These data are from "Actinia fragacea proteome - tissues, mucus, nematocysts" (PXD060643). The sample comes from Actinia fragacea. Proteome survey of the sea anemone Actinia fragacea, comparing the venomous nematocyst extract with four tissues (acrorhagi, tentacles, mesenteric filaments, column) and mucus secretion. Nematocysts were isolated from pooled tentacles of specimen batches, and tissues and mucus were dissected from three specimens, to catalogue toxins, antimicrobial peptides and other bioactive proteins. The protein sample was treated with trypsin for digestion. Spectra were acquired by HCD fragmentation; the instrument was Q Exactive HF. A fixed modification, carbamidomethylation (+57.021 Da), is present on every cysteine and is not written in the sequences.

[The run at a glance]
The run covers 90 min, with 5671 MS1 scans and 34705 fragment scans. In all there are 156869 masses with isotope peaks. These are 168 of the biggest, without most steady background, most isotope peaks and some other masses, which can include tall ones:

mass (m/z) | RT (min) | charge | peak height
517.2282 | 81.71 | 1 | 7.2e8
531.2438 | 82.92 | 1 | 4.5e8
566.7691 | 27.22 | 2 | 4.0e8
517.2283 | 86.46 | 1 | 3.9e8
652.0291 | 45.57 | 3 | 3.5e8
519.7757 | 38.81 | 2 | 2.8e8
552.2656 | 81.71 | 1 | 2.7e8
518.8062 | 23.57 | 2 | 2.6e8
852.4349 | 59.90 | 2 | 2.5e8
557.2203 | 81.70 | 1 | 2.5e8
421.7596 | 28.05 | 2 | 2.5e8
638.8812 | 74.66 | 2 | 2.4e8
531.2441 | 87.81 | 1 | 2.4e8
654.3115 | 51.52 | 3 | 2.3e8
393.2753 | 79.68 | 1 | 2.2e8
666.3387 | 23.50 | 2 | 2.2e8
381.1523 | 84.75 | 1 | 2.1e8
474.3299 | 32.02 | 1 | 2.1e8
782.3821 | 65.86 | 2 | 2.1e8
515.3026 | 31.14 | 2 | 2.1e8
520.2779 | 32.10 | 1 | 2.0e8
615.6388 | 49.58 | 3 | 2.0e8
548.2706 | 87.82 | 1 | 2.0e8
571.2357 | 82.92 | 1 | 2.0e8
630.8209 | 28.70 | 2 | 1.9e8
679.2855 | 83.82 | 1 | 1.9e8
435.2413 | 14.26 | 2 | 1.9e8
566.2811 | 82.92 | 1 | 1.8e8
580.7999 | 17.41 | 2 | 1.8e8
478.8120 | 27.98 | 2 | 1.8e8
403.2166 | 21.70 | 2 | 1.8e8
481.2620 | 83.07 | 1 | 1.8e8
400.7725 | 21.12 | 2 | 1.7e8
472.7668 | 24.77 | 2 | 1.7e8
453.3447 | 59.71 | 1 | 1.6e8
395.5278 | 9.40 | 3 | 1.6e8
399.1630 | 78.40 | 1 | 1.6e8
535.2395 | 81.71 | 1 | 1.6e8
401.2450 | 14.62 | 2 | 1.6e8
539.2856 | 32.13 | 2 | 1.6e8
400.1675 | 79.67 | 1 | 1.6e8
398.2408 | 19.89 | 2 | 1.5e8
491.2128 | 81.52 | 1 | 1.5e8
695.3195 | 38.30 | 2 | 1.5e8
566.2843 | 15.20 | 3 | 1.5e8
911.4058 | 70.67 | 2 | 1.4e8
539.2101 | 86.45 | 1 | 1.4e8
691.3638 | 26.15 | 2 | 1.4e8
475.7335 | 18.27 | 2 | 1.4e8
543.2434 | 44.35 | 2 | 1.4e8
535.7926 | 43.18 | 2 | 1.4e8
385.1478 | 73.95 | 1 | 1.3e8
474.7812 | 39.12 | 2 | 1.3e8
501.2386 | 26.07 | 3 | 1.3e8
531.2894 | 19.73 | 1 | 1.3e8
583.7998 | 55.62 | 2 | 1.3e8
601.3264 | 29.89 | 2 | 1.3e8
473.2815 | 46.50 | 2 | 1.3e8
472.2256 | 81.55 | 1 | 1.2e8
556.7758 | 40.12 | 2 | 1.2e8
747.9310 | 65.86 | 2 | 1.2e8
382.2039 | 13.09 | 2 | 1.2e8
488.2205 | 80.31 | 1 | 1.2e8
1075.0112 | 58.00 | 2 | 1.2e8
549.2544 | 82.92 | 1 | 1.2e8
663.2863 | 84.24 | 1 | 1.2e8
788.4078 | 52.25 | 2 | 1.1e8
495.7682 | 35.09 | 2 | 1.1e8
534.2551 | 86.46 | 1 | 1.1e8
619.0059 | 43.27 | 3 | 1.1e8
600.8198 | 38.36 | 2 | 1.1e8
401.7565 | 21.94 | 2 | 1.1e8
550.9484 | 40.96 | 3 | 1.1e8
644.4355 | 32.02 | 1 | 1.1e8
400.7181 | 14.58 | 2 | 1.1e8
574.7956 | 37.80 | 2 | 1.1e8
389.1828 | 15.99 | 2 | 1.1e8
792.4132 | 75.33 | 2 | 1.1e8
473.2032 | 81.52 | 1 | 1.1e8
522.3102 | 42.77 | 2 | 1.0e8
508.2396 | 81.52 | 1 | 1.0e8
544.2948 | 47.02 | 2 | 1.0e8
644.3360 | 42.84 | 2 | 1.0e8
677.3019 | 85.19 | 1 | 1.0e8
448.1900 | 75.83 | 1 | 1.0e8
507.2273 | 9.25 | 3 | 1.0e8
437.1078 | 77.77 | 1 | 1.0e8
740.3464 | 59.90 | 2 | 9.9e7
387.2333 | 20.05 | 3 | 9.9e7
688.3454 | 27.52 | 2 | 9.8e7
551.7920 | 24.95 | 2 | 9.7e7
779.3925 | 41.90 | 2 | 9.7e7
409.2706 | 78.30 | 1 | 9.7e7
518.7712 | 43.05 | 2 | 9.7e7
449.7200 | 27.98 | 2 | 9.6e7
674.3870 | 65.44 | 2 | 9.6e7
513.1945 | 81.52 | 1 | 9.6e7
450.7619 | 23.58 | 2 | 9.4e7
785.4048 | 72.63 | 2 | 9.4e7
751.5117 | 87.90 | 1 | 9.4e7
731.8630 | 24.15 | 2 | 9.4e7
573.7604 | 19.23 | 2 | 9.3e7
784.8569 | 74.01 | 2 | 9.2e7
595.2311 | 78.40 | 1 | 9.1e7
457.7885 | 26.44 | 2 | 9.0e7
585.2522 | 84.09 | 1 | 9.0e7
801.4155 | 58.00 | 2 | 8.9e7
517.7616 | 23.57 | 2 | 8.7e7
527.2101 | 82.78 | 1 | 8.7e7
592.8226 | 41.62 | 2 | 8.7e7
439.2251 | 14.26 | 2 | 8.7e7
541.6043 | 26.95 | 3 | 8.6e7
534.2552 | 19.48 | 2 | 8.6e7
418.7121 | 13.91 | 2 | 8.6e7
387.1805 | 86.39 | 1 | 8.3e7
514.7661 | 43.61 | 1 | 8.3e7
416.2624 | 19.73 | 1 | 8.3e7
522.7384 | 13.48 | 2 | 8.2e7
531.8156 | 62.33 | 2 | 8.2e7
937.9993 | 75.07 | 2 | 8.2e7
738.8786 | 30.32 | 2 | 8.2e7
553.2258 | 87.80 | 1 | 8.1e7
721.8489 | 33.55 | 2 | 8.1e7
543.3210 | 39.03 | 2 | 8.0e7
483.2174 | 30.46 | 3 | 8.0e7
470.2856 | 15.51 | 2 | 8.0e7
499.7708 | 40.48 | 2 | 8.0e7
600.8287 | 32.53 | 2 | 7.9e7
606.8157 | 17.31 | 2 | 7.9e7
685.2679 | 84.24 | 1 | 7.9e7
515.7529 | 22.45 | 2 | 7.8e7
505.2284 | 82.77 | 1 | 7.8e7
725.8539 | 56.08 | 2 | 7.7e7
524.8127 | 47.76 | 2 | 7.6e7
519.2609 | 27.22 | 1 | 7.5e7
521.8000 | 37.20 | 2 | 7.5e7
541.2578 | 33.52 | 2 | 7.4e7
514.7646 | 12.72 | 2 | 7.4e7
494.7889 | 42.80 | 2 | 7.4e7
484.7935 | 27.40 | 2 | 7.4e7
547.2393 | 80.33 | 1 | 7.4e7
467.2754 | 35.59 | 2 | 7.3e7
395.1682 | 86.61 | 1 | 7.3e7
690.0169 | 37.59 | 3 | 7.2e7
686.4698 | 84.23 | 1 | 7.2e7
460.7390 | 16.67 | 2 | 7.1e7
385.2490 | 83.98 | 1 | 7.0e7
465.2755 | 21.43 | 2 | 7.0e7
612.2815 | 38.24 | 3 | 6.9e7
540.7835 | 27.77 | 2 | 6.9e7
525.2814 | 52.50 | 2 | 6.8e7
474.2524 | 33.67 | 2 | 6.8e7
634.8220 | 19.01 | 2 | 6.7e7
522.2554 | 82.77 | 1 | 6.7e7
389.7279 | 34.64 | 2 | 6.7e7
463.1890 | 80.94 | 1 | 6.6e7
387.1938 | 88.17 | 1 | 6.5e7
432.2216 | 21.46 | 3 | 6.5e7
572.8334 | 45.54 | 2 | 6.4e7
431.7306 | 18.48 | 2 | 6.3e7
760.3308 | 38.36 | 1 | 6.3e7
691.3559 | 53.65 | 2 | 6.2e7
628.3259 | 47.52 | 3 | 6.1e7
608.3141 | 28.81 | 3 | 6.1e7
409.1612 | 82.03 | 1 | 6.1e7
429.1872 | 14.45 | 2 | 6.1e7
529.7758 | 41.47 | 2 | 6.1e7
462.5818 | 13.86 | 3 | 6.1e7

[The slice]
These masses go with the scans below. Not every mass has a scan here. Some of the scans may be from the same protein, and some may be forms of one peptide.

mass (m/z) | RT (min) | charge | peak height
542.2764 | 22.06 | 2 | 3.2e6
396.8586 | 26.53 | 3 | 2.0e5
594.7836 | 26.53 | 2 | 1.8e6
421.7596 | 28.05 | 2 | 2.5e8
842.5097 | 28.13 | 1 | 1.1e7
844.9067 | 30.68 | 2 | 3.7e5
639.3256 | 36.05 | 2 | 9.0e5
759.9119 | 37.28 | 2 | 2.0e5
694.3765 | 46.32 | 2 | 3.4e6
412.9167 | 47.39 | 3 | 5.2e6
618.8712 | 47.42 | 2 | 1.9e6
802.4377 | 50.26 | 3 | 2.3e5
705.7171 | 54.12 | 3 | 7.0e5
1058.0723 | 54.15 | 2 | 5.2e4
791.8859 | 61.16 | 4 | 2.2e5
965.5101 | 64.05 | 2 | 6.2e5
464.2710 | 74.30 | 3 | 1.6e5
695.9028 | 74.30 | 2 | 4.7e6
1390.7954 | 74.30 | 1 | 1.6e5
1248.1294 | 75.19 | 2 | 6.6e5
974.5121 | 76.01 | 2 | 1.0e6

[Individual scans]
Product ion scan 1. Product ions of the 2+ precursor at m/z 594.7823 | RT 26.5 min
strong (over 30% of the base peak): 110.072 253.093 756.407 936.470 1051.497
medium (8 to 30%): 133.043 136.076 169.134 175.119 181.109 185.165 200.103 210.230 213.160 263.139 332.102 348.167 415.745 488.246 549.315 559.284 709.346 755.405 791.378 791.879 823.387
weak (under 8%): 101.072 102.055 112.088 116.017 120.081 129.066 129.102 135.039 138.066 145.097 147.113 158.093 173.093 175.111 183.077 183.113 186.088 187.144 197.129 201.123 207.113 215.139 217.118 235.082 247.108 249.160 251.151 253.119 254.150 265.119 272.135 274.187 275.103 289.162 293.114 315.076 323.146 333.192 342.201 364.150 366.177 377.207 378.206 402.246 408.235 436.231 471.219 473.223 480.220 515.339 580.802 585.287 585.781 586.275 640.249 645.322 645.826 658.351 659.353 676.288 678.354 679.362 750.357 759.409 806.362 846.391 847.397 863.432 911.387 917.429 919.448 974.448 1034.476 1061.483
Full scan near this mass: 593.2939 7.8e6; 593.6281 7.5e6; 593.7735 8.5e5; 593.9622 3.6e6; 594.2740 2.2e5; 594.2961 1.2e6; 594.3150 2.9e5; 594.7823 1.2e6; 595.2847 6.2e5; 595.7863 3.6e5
Leading candidate: HDINCFINR [confident, 99%]
What each peak is: immonium H (110.072) | immonium R-NH3 (112.088) | immonium F (120.081) | immonium C(cam) (133.043) | y1-NH3 (158.093) | y1 (175.119) | b2-H2O (235.082) | b2 (253.093) | y2-NH3 (272.135) | y2 (289.162) | b3-H2O (348.167) | b3 (366.177) | y3 (402.246) | b4 (480.220) | y4 (549.315) | p-H2O 2+ (585.781) | p-NH3 2+ (586.275) | b5 (640.249) | y5 (709.346) | y6-NH3 (806.362) | y6 (823.387) | y7-NH3 (919.448) | y7 (936.470) | y8-NH3 (1034.476) | y8 (1051.497)
Probably mixed in: GQHLLEGQCPVAPSER (3+), giving b2 (186.088) | b3 (323.146) | b4 (436.231) | y4 (488.246) | y5 (559.284) | y6 (658.351) | b6 (678.354) | y7 (755.405) | b8 (863.432)

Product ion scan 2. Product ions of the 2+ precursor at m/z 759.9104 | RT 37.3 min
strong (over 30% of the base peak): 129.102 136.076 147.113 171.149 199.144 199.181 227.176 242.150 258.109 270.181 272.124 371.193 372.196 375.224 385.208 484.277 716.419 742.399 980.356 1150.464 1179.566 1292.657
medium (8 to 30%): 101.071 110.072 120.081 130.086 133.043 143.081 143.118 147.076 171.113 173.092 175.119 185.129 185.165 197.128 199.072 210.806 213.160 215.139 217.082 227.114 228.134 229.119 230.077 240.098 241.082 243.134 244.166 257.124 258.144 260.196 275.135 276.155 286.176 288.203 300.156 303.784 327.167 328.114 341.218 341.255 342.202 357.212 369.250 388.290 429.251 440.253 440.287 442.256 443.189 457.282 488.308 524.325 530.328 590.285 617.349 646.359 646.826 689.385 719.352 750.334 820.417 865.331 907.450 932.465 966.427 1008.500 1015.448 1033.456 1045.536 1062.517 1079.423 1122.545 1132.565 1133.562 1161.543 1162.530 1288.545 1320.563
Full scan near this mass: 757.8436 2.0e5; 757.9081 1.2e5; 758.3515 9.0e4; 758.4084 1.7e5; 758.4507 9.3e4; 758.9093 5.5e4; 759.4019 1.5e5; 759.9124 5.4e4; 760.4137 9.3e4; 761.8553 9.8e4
Leading candidate: ILIGNTSMDADKIK [probable, 90%]
What each peak is: y1-H2O (129.102) | y1-NH3 (130.086) | y1 (147.113) | a2 (199.181) | b2 (227.176) | y2 (260.196) | y3 (388.290) | y11 2+ (590.285) | y12 2+ (646.826) | y6 (689.385) | y7 (820.417) | y8 (907.450) | y9 (1008.500) | y10 (1122.545) | y11-H2O (1161.543) | y11-NH3 (1162.530) | y11 (1179.566) | y12 (1292.657)

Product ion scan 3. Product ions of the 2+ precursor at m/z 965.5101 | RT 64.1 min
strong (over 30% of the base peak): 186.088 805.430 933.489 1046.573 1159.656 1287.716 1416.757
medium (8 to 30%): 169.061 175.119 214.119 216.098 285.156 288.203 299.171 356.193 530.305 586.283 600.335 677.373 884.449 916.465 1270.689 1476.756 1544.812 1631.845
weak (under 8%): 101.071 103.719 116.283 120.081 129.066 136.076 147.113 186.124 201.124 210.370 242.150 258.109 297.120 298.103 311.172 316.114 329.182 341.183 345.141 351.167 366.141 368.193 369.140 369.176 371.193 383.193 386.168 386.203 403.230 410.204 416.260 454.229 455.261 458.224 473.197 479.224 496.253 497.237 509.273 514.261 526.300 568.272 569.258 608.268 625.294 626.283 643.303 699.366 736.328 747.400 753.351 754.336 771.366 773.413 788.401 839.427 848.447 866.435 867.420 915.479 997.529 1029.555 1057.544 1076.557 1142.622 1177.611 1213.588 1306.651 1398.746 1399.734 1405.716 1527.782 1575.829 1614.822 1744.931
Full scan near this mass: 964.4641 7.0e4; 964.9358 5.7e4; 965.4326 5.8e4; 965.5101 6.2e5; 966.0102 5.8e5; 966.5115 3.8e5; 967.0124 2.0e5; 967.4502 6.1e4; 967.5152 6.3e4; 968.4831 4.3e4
Leading candidate: GQLSQEQIIQQFNQLR [confident, 99%]
What each peak is: immonium Q (101.071) | immonium F (120.081) | b2-NH3 (169.061) | y1 (175.119) | b2 (186.088) | int. LS (201.124) | int. SQ (216.098) | int. QL (242.150) | int. QE (258.109) | y2 (288.203) | b3 (299.171) | int. QLS-H2O (311.172) | int. QLS (329.182) | int. SQE (345.141) | b4-H2O (368.193) | b4-NH3 (369.176) | int. EQI (371.193) | int. QEQ (386.168) | b4 (386.203) | y3 (416.260) | int. LSQE (458.224) | int. SQEQ (473.197) | b5-H2O (496.253) | b5-NH3 (497.237) | b5 (514.261) | y4 (530.305) | b6-H2O (625.294) | b6-NH3 (626.283) | b6 (643.303) | y5 (677.373) | b7-H2O (753.351) | b7-NH3 (754.336) | b7 (771.366) | y6-NH3 (788.401) | y6 (805.430) | b8-H2O (866.435) | b8-NH3 (867.420) | b8 (884.449) | y7-NH3 (916.465) | y7 (933.489) | b9 (997.529) | y8-NH3 (1029.555) | y8 (1046.573) | y9-NH3 (1142.622) | y9 (1159.656) | y10-NH3 (1270.689) | y10 (1287.716) | y11-H2O (1398.746) | y11-NH3 (1399.734) | y11 (1416.757) | y12-NH3 (1527.782) | y12 (1544.812) | y13-NH3 (1614.822) | y13 (1631.845) | y14 (1744.931)
Probably mixed in: NVAAVAVETDITFPQVEK (2+), giving y1 (147.113) | b2 (214.119) | b3 (285.156) | b4 (356.193) | b5 (455.261) | b6 (526.300) | y5 (600.335) | y6 (747.400) | y7 (848.447) | y9 (1076.557) | y10 (1177.611) | y11 (1306.651) | y12 (1405.716) | y13 (1476.756) | y14 (1575.829)

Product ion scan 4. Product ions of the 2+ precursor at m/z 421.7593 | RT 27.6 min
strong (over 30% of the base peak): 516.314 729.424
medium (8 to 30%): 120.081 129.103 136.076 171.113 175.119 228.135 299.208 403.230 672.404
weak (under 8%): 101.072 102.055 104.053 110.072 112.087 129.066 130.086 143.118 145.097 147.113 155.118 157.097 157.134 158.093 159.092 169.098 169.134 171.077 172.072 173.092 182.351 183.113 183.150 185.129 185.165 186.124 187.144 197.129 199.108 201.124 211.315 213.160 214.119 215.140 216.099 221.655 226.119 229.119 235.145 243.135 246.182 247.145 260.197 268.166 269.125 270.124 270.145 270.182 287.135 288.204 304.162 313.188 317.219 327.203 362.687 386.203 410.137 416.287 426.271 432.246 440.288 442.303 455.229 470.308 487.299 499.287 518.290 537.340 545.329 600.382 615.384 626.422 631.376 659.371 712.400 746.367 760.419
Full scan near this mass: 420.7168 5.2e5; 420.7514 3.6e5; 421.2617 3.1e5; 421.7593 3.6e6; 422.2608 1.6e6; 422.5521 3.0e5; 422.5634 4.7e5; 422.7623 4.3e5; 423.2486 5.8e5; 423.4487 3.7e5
Leading candidate: IGGVLVER [confident, 99%]
What each peak is: immonium E (102.055) | immonium R-NH3 (112.087) | int. GV-CO (129.103) | a2 (143.118) | int. GV (157.097) | y1-NH3 (158.093) | b2 (171.113) | y1 (175.119) | int. VL-CO (185.165) | int. VE-CO (201.124) | int. VL (213.160) | int. GGV (214.119) | b3 (228.135) | int. VE (229.119) | int. GVL (270.182) | y2-NH3 (287.135) | a4 (299.208) | y2 (304.162) | b4 (327.203) | y3-NH3 (386.203) | y3 (403.230) | b5 (440.288) | y4-NH3 (499.287) | y4 (516.314) | y5 (615.384) | y6 (672.404) | y7-NH3 (712.400) | y7 (729.424)

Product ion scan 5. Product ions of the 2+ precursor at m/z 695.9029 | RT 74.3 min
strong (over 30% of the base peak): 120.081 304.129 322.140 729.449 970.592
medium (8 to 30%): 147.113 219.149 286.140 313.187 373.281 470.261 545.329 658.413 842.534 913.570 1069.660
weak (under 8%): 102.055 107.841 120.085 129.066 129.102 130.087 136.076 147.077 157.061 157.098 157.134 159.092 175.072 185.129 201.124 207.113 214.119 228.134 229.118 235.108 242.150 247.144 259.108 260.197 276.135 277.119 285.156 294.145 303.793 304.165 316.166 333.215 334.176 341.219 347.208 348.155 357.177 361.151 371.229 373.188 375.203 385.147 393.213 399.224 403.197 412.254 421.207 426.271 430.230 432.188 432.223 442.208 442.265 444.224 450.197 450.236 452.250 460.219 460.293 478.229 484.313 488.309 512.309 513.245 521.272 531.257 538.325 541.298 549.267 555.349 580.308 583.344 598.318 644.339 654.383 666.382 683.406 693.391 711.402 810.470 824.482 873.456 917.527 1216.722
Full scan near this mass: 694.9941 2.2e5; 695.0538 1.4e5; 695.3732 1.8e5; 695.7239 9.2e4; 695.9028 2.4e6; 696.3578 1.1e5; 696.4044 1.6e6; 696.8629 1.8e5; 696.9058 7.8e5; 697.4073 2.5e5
Leading candidate: SSFVGAIAIGDLIK [confident, 99%]
What each peak is: immonium F (120.081) | int. GA (129.066) | y1-H2O (129.102) | y1-NH3 (130.087) | a2 (147.077) | y1 (147.113) | b2-H2O (157.061) | int. VG (157.098) | int. AI-CO (157.134) | b2 (175.072) | int. AI (185.129) | int. DL-CO (201.124) | int. SF-CO (207.113) | int. FV-CO (219.149) | int. VGA (228.134) | int. DL (229.118) | int. SF (235.108) | int. GAI (242.150) | int. FV (247.144) | y2 (260.197) | int. IGD (286.140) | a3 (294.145) | b3-H2O (304.129) | int. FVG (304.165) | int. GAIA (313.187) | int. SFV-H2O (316.166) | b3 (322.140) | int. SFV (334.176) | int. VGAI (341.219) | int. AIGD (357.177) | y3 (373.281) | int. FVGA (375.203) | a4 (393.213) | int. IGDL (399.224) | b4-H2O (403.197) | b4 (421.207) | a5 (450.236) | b5-H2O (460.219) | b5 (478.229) | y4 (488.309) | a6 (521.272) | b6-H2O (531.257) | y5 (545.329) | b6 (549.267) | b7-H2O (644.339) | y6 (658.413) | y7 (729.449) | y8 (842.534) | y9 (913.570) | y10 (970.592) | y11 (1069.660) | y12 (1216.722)

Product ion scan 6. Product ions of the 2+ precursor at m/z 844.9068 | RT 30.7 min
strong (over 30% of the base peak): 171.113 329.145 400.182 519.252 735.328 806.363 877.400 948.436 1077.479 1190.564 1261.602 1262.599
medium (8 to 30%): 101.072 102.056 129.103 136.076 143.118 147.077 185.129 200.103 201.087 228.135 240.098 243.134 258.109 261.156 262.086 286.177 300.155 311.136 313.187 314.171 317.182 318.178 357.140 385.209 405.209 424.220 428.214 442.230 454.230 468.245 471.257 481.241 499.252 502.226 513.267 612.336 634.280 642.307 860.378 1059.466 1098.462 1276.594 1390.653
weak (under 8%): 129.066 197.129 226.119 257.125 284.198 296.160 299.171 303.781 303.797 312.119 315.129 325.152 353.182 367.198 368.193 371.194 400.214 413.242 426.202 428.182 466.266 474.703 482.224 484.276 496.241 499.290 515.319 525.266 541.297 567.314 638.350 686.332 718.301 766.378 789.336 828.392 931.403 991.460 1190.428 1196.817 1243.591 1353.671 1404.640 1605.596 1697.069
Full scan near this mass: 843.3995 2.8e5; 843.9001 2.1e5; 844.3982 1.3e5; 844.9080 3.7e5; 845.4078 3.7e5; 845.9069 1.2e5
Leading candidate: VAEQALEAAATDNSGNK [confident, 99%]
What each peak is: immonium Q (101.072) | immonium E (102.056) | y1-H2O (129.103) | a2 (143.118) | b2 (171.113) | int. AL (185.129) | int. QA (200.103) | int. AE (201.087) | int. EQ-H2O (240.098) | int. LE (243.134) | int. EQ (258.109) | y2 (261.156) | int. ALE-H2O (296.160) | b3 (300.155) | int. AEQ-H2O (311.136) | int. QAL (313.187) | int. ALE (314.171) | y3 (318.178) | int. AEQ (329.145) | int. ALEA (385.209) | int. AEQA (400.182) | y4 (405.209) | b4 (428.214) | int. EQAL (442.230) | a5 (471.257) | b5-H2O (481.241) | b5-NH3 (482.224) | b5 (499.252) | y5-NH3 (502.226) | y5 (519.252) | b6 (612.336) | y6 (634.280) | y14-H2O 2+ (686.332) | y7-NH3 (718.301) | y7 (735.328) | y8-NH3 (789.336) | y8 (806.363) | y9-NH3 (860.378) | y9 (877.400) | y10-NH3 (931.403) | y10 (948.436) | y11-H2O (1059.466) | y11 (1077.479) | y12 (1190.564) | y13-H2O (1243.591) | y13 (1261.602) | y13 M+1 (1262.599)

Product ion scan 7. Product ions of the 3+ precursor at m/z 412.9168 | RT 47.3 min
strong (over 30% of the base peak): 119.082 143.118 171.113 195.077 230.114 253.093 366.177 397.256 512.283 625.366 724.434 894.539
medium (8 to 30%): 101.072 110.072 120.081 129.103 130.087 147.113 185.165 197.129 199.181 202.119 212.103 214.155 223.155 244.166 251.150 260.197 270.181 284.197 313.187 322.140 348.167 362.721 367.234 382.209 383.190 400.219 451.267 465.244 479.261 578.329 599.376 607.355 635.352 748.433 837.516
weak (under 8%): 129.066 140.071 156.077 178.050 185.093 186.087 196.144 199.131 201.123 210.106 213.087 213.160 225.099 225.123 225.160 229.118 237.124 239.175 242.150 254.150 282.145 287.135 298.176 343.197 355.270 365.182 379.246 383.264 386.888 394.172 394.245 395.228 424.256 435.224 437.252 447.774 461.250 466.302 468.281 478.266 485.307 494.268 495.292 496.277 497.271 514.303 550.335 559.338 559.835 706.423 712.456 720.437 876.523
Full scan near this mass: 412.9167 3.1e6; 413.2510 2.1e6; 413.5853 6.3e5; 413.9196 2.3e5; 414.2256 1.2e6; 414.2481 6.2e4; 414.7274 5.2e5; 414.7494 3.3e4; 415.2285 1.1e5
Leading candidate: TQIGLVLDHLK [probable, 90%]; else QTIGLVLDHLK [unlikely, 5%]
The order of two neighbouring residues is in doubt.
What each peak is (top candidate): immonium Q (101.072) | immonium H (110.072) | y1-H2O (129.103) | y1-NH3 (130.087) | int. IG-CO (143.118) | y1 (147.113) | int. IG (171.113) | int. LV-CO (185.165) | y3 2+ (199.131) | int. LD-CO (201.123) | a2 (202.119) | b2-H2O (212.103) | b2-NH3 (213.087) | int. LV (213.160) | int. QI-CO (214.155) | int. HL-CO (223.155) | int. DH-CO (225.099) | int. LD (229.118) | b2 (230.114) | int. QI (242.150) | int. HL (251.150) | int. DH (253.093) | y2 (260.197) | int. GLV (270.181) | int. IGL (284.197) | y5 2+ (313.187) | b3 (343.197) | y6 2+ (362.721) | int. LDH (366.177) | y3-H2O (379.246) | b4-H2O (382.209) | b4-NH3 (383.190) | int. IGLV (383.264) | y3 (397.256) | b4 (400.219) | y8 2+ (447.774) | int. VLDH (465.244) | int. LDHL (479.261) | y4-H2O (494.268) | b5-H2O (495.292) | b5-NH3 (496.277) | y4 (512.283) | y10-H2O 2+ (559.338) | y10-NH3 2+ (559.835) | y5-H2O (607.355) | y5 (625.366) | y6-H2O (706.423) | y6 (724.434) | y7 (837.516) | y8-H2O (876.523) | y8 (894.539)

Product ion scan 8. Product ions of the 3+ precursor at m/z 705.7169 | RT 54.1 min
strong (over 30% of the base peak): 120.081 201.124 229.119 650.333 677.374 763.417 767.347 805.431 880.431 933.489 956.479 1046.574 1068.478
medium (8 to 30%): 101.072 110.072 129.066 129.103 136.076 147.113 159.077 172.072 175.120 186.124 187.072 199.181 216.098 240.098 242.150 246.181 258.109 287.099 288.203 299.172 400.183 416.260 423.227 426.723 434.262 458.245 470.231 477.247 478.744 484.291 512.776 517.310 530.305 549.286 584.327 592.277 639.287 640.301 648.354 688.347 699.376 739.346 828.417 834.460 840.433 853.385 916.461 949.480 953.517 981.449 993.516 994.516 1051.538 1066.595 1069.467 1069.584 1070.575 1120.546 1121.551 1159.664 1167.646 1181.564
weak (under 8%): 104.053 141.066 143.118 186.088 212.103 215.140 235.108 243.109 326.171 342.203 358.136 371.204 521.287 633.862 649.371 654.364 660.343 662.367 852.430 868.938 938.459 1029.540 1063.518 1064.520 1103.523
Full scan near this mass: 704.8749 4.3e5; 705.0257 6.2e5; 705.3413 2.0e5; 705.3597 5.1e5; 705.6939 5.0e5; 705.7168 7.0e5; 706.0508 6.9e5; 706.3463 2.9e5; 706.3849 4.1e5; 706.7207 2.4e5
Against scan 3, this peptide measures about 185.12 Da heavier. Shared peaks include that scan's y2, y3, y4, y5, y6, y7, y8 and y9. Moved by the same mass: that scan's b2 to 371.204 (b4 here), b3 to 484.291 (b5 here), b5 to 699.376 (b7 here), b6 to 828.417 (b8 here), b7 to 956.479 (b9 here).
Leading candidate: GKGQLSQEQIIQQFNQLR [confident, 99%]
What each peak is: immonium Q (101.072) | immonium F (120.081) | y1 (175.120) | b2 (186.124) | y2 (288.203) | int. GQL (299.172) | b4 (371.204) | y3 (416.260) | b9-NH3 2+ (470.231) | b9 2+ (478.744) | b5 (484.291) | y4 (530.305) | y5-NH3 (660.343) | y5 (677.374) | b7 (699.376) | y6 (805.431) | b8 (828.417) | y7-NH3 (916.461) | y7 (933.489) | b9 (956.479) | y8 (1046.574) | y9 (1159.664)
Probably mixed in: ADAPHFQIIGNDAITDSTVK (3+), giving y1 (147.113) | b2 (187.072) | y2 (246.181) | b3 (258.109) | y4 (434.262) | y5 (549.286) | b6 (639.287) | y6 (650.333) | y7 (763.417) | b7 (767.347) | y8 (834.460) | b8 (880.431) | y9 (949.480) | b9 (993.516) | y11 (1120.546)

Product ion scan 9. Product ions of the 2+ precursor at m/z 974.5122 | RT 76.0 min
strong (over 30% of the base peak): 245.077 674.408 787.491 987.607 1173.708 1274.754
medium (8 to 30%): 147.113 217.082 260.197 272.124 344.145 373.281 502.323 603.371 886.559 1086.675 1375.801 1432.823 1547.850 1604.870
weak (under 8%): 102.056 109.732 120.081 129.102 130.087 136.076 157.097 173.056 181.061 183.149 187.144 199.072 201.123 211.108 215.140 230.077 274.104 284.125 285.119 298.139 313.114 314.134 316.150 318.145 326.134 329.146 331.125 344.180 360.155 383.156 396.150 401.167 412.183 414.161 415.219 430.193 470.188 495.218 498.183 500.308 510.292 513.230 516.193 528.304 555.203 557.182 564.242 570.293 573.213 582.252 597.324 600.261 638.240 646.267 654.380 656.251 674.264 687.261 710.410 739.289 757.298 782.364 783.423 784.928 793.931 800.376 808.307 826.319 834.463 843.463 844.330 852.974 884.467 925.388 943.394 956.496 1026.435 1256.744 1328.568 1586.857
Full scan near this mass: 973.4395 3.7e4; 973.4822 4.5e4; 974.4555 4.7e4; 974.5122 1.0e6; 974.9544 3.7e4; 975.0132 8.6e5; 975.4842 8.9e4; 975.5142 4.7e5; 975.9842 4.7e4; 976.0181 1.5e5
Leading candidate: DEVGDGTTSVTVLATELLK [confident, 99%]
What each peak is: immonium E (102.056) | y1-H2O (129.102) | y1-NH3 (130.087) | y1 (147.113) | int. VG (157.097) | int. GD (173.056) | int. VT (201.123) | a2 (217.082) | int. GDG (230.077) | b2 (245.077) | y2 (260.197) | int. VGD (272.124) | int. DGT (274.104) | a3 (316.150) | b3-H2O (326.134) | int. VGDG (329.146) | int. GDGT (331.125) | b3 (344.145) | int. TEL (344.180) | y3 (373.281) | b4-H2O (383.156) | b4 (401.167) | int. LATE (415.219) | b5-H2O (498.183) | y4 (502.323) | b5 (516.193) | b6-H2O (555.203) | b6 (573.213) | y5 (603.371) | a7 (646.267) | b7-H2O (656.251) | b7 (674.264) | y6 (674.408) | b8-H2O (757.298) | y7 (787.491) | y16-H2O 2+ (793.931) | y17-H2O 2+ (843.463) | b9-H2O (844.330) | y8 (886.559) | b10-H2O (943.394) | y9 (987.607) | y10 (1086.675) | y11 (1173.708) | y12-H2O (1256.744) | y12 (1274.754) | y13 (1375.801) | y14 (1432.823) | y15 (1547.850) | y16-H2O (1586.857) | y16 (1604.870)

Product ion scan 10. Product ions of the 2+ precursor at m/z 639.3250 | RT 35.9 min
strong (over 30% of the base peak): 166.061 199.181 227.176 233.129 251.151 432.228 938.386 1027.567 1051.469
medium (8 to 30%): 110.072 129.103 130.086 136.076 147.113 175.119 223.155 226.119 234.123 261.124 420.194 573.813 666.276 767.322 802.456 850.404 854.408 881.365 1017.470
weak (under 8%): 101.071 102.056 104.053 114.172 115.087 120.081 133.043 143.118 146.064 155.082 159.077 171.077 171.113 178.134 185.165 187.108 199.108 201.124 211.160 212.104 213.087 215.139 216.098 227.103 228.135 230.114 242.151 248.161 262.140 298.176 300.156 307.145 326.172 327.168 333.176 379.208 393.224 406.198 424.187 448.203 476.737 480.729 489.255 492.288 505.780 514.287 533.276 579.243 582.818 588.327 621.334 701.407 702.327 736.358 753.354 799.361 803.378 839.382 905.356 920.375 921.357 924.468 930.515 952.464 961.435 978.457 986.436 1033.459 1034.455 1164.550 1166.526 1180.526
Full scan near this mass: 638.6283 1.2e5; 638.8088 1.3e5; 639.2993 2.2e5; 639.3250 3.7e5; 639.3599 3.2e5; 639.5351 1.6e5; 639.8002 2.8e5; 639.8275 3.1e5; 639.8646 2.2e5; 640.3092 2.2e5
Against scan 2, this peptide measures about 241.17 Da lighter. Recurring here: scan 2's b2 and y1. Shifted by that mass: scan 2's y6 to 448.203 (y4 here), y7 to 579.243 (y5 here), y8 to 666.276 (y6 here), y9 to 767.322 (y7 here), y10 to 881.365 (y8 here).
Leading candidate: ILIGNTSMDADK [confident, 99%]
What each peak is: immonium M (104.053) | y1-H2O (129.103) | y1-NH3 (130.086) | y1 (147.113) | a2 (199.181) | b2 (227.176) | y2 (262.140) | y3 (333.176) | y4 (448.203) | y5 (579.243) | y6 (666.276) | y7 (767.322) | y8 (881.365) | y9-H2O (920.375) | y9-NH3 (921.357) | y9 (938.386) | y10-H2O (1033.459) | y10-H2O M+1 (1034.455) | y10 (1051.469) | y11 (1164.550)

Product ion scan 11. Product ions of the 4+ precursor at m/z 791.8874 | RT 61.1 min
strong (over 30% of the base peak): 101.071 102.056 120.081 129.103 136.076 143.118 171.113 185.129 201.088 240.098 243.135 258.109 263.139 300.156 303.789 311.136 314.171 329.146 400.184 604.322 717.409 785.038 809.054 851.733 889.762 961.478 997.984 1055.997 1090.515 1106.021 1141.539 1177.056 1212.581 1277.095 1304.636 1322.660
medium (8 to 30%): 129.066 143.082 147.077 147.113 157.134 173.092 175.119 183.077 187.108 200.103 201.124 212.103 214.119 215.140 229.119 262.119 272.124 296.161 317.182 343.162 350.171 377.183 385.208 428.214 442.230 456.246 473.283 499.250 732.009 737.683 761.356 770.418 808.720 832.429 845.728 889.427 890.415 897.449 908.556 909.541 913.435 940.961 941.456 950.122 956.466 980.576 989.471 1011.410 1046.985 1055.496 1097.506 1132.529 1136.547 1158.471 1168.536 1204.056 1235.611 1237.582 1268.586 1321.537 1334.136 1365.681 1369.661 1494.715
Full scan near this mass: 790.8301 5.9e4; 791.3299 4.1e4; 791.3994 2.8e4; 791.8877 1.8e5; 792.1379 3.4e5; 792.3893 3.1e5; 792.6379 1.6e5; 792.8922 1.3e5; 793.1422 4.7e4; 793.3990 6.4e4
Against scan 6, the neutral mass is about 1475.72 Da heavier. Recurring here: scan 6's b2, b3, b4 and b5.
Leading candidate: VAEQALEAAATDNSGNKEKFEEDLMNIAR [confident, 99%]
What each peak is: immonium Q (101.071) | immonium E (102.056) | immonium F (120.081) | int. AA (143.082) | a2 (143.118) | int. AL-CO (157.134) | b2 (171.113) | int. AT (173.092) | y1 (175.119) | int. AE-H2O (183.077) | int. AL (185.129) | int. QA (200.103) | int. AE (201.088) | int. DL-CO (201.124) | int. AAA (214.119) | int. LE-CO (215.140) | int. DL (229.119) | int. EQ-H2O (240.098) | int. LE (243.135) | int. EQ (258.109) | int. EAA (272.124) | int. ALE-H2O (296.161) | b3 (300.156) | int. AEQ-H2O (311.136) | int. ALE (314.171) | int. AEQ (329.146) | int. EAAA (343.162) | int. ALEA (385.208) | int. AEQA (400.184) | b4 (428.214) | int. EQAL (442.230) | y4 (473.283) | b5 (499.250) | y5 (604.322) | y6 (717.409) | y19 3+ (737.683) | y20 3+ (761.356) | y21 3+ (785.038) | y22 3+ (808.720) | y22 3+ M+1 (809.054) | y7 (832.429) | y23 3+ (851.733) | y24 3+ (889.427) | y24 3+ M+1 (889.762) | y15 2+ (897.449) | y16 2+ (940.961) | y16 2+ M+1 (941.456) | y8 (961.478) | y17-NH3 2+ (989.471) | y17 2+ (997.984) | y18-NH3 2+ (1046.985) | y18 2+ (1055.496) | y18 2+ M+1 (1055.997) | y9 (1090.515) | y19-NH3 2+ (1097.506) | y19 2+ (1106.021) | y20-H2O 2+ (1132.529) | y20 2+ (1141.539) | y21-NH3 2+ (1168.536) | y21 2+ (1177.056) | y22-NH3 2+ (1204.056) | y22 2+ (1212.581) | y10 (1237.582) | y23-NH3 2+ (1268.586) | y23 2+ (1277.095) | y11 (1365.681) | y12 (1494.715)

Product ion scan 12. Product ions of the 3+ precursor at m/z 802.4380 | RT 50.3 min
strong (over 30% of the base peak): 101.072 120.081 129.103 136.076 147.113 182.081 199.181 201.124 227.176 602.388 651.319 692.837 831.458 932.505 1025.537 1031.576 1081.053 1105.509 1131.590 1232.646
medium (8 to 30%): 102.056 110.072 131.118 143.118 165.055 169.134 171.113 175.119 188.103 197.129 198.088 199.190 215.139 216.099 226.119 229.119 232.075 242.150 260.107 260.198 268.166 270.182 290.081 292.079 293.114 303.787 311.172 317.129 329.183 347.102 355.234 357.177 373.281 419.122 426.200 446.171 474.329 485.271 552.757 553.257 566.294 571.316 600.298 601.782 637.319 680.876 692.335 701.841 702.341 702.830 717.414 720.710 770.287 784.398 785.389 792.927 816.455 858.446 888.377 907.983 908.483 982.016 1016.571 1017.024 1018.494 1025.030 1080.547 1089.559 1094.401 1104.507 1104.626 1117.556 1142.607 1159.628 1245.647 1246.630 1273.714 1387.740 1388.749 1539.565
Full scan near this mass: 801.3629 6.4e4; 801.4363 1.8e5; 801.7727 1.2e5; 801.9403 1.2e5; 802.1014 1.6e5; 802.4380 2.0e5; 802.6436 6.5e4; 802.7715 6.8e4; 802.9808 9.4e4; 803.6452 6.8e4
Leading candidate: ILQSFGQNKDIQVTNDGATILK isolated at M+2 [likely, 65%]; else ILQSFGQN[Deamidated]KDIQVTNDGATILK isolated at M+1 [unlikely, 25%]; else ILQSFGQ[Deamidated]NKDIQVTNDGATILK isolated at M+1 [unlikely, 5%]
A deamidated peptide is hard to tell from a heavier isotope of the unmodified one.
What each peak is (top candidate): immonium Q (101.072) | immonium F (120.081) | y1-H2O (129.103) | y1 (147.113) | a2 (199.181) | b2 (227.176) | y2 (260.198) | int. LQS-H2O (311.172) | int. LQS (329.183) | b3 (355.234) | int. DIQ (357.177) | y3 (373.281) | y4 (474.329) | int. KDIQ (485.271) | b10 2+ (566.294) | y6 (602.388) | y7 (717.414) | y8 (831.458) | y17 2+ (907.983) | y17 2+ M+1 (908.483) | y9 (932.505) | y19 2+ (1025.030) | y19 2+ M+1 (1025.537) | y10 (1031.576) | y20-NH3 2+ (1080.547) | y20-NH3 2+ M+1 (1081.053) | b10 (1131.590) | y11-NH3 (1142.607) | y11 (1159.628) | y13 (1387.740) | y13 M+1 (1388.749)

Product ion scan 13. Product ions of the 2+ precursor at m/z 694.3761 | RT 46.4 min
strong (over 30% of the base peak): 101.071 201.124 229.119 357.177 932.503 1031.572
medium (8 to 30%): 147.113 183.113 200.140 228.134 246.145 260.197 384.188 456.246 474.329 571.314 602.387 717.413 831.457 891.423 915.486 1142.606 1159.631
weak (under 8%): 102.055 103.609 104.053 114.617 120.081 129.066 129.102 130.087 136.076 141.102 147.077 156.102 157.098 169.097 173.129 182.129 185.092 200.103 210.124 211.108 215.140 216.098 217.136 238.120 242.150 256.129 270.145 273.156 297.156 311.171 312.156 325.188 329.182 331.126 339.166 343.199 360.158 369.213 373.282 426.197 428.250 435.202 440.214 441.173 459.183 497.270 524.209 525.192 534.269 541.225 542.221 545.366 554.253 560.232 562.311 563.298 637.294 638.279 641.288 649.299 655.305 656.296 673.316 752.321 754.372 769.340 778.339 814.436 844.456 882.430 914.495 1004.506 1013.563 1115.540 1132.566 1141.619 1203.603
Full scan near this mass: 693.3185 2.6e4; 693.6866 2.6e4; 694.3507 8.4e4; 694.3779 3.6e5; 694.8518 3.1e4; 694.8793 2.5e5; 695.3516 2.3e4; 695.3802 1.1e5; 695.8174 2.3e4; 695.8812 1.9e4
Leading candidate: DIQVTNDGATILK [confident, 99%]
What each peak is: immonium Q (101.071) | int. GA (129.066) | y1-H2O (129.102) | y1-NH3 (130.087) | y1 (147.113) | int. QV-CO (200.140) | a2 (201.124) | b2-H2O (211.108) | int. TI (215.140) | int. TN (216.098) | int. QV (228.134) | b2 (229.119) | int. IQ (242.150) | y2 (260.197) | a3 (329.182) | int. TND (331.126) | b3-H2O (339.166) | int. GATI (343.199) | b3 (357.177) | y3 (373.282) | a4 (428.250) | b4 (456.246) | y4 (474.329) | y5 (545.366) | y11-H2O 2+ (571.314) | y6 (602.387) | y7 (717.413) | b7-NH3 (769.340) | y8-NH3 (814.436) | y8 (831.457) | y9-H2O (914.495) | y9-NH3 (915.486) | y9 (932.503) | y10-H2O (1013.563) | y10 (1031.572) | y11-H2O (1141.619) | y11-NH3 (1142.606) | y11 (1159.631)

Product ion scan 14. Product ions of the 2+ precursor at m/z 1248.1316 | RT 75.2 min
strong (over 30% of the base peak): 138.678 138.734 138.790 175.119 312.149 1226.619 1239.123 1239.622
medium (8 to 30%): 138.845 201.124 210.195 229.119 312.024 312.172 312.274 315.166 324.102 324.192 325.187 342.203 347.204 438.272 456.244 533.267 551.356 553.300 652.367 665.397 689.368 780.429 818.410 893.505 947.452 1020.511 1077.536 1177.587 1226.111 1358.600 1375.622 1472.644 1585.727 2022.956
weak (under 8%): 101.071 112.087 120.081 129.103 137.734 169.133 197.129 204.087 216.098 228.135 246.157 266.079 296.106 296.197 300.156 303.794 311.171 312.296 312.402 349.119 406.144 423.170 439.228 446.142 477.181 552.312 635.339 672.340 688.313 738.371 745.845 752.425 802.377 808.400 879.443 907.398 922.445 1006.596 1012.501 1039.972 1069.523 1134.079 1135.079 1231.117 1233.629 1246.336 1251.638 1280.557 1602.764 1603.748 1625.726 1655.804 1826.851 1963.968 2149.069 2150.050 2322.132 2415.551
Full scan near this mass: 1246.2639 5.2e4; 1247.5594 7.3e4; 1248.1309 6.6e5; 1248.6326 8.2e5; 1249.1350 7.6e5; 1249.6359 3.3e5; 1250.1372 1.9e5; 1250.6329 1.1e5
Leading candidate: [Acetyl]-VSLNPVQILNPMAEEERGETAR [confident, 99%]
What each peak is: immonium Q (101.071) | immonium R-NH3 (112.087) | int. PV-CO (169.133) | y1 (175.119) | int. PV (197.129) | a2 (201.124) | int. LN (228.135) | b2 (229.119) | y2 (246.157) | int. NPV (311.171) | int. SLN (315.166) | b3-H2O (324.192) | int. LNP (325.187) | b3 (342.203) | y3 (347.204) | int. PVQI (438.272) | int. NPVQ (439.228) | b4 (456.244) | y5 (533.267) | int. PVQIL (551.356) | b5 (553.300) | b6-NH3 (635.339) | b6 (652.367) | int. PVQILN (665.397) | y6-NH3 (672.340) | y12 2+ (688.313) | y6 (689.368) | b7 (780.429) | y7 (818.410) | b8 (893.505) | y16 2+ (922.445) | y8 (947.452) | b9 (1006.596) | y18 2+ (1020.511) | y19 2+ (1077.536) | y20 2+ (1134.079) | y21 2+ (1177.587) | p-H2O 2+ (1239.123) | p-NH3 2+ (1239.622) | y12-NH3 (1358.600) | y12 (1375.622) | y13-NH3 (1472.644) | y14-NH3 (1585.727) | y14 (1602.764) | y16-NH3 (1826.851) | b19 (2149.069)

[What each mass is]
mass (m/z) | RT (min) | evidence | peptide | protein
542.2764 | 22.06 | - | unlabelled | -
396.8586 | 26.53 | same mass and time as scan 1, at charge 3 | HDINCFINR | T-complex protein 1 subunit beta (A0A6P8HHW9)
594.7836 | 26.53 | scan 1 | HDINCFINR | T-complex protein 1 subunit beta (A0A6P8HHW9)
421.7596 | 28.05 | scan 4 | IGGVLVER | Prefoldin subunit 2-like (A0A6P8HEP8)
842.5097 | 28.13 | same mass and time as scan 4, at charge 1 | IGGVLVER | Prefoldin subunit 2-like (A0A6P8HEP8)
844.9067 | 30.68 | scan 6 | VAEQALEAAATDNSGNK | T-complex protein 1 subunit beta (A0A6P8HHW9)
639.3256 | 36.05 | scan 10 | ILIGNTSMDADK | T-complex protein 1 subunit beta (A0A6P8HHW9)
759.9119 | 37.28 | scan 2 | ILIGNTSMDADKIK | T-complex protein 1 subunit beta (A0A6P8HHW9)
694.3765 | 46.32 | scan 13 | DIQVTNDGATILK | T-complex protein 1 subunit beta (A0A6P8HHW9)
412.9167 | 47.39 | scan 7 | TQIGLVLDHLK | Prefoldin subunit 2-like (A0A6P8HEP8)
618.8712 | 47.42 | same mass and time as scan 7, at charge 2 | TQIGLVLDHLK | Prefoldin subunit 2-like (A0A6P8HEP8)
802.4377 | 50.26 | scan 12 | ILQSFGQNKDIQVTNDGATILK isolated at M+2 (uncertain) | T-complex protein 1 subunit beta (A0A6P8HHW9)
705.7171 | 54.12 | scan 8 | GKGQLSQEQIIQQFNQLR | Prefoldin subunit 2-like (A0A6P8HEP8)
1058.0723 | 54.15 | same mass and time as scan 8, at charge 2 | GKGQLSQEQIIQQFNQLR | Prefoldin subunit 2-like (A0A6P8HEP8)
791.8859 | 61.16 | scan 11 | VAEQALEAAATDNSGNKEKFEEDLMNIAR | T-complex protein 1 subunit beta (A0A6P8HHW9)
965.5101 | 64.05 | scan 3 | GQLSQEQIIQQFNQLR | Prefoldin subunit 2-like (A0A6P8HEP8)
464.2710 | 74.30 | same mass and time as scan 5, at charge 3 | SSFVGAIAIGDLIK | T-complex protein 1 subunit beta (A0A6P8HHW9)
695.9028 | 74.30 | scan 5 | SSFVGAIAIGDLIK | T-complex protein 1 subunit beta (A0A6P8HHW9)
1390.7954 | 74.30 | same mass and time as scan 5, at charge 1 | SSFVGAIAIGDLIK | T-complex protein 1 subunit beta (A0A6P8HHW9)
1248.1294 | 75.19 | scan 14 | [Acetyl]-VSLNPVQILNPMAEEERGETAR | T-complex protein 1 subunit beta (A0A6P8HHW9)
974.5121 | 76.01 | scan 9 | DEVGDGTTSVTVLATELLK | T-complex protein 1 subunit beta (A0A6P8HHW9)

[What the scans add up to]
- Scans 1, 2, 5, 6, 9, 10, 11, 12, 13 and 14: 10 peptides of T-complex protein 1 subunit beta (LOC116289398, A0A6P8HHW9, Actinia tenebrosa). These scans cover residues 2-23, 25-38, 49-70, 91-109, 134-162, 235-248 and 283-291 of its 534 residues.
- Scans 3, 4, 7 and 8: 4 peptides of Prefoldin subunit 2-like (LOC116291825, A0A6P8HEP8, Actinia tenebrosa). These scans cover residues 12-29, 69-76 and 90-100 of its 151 residues.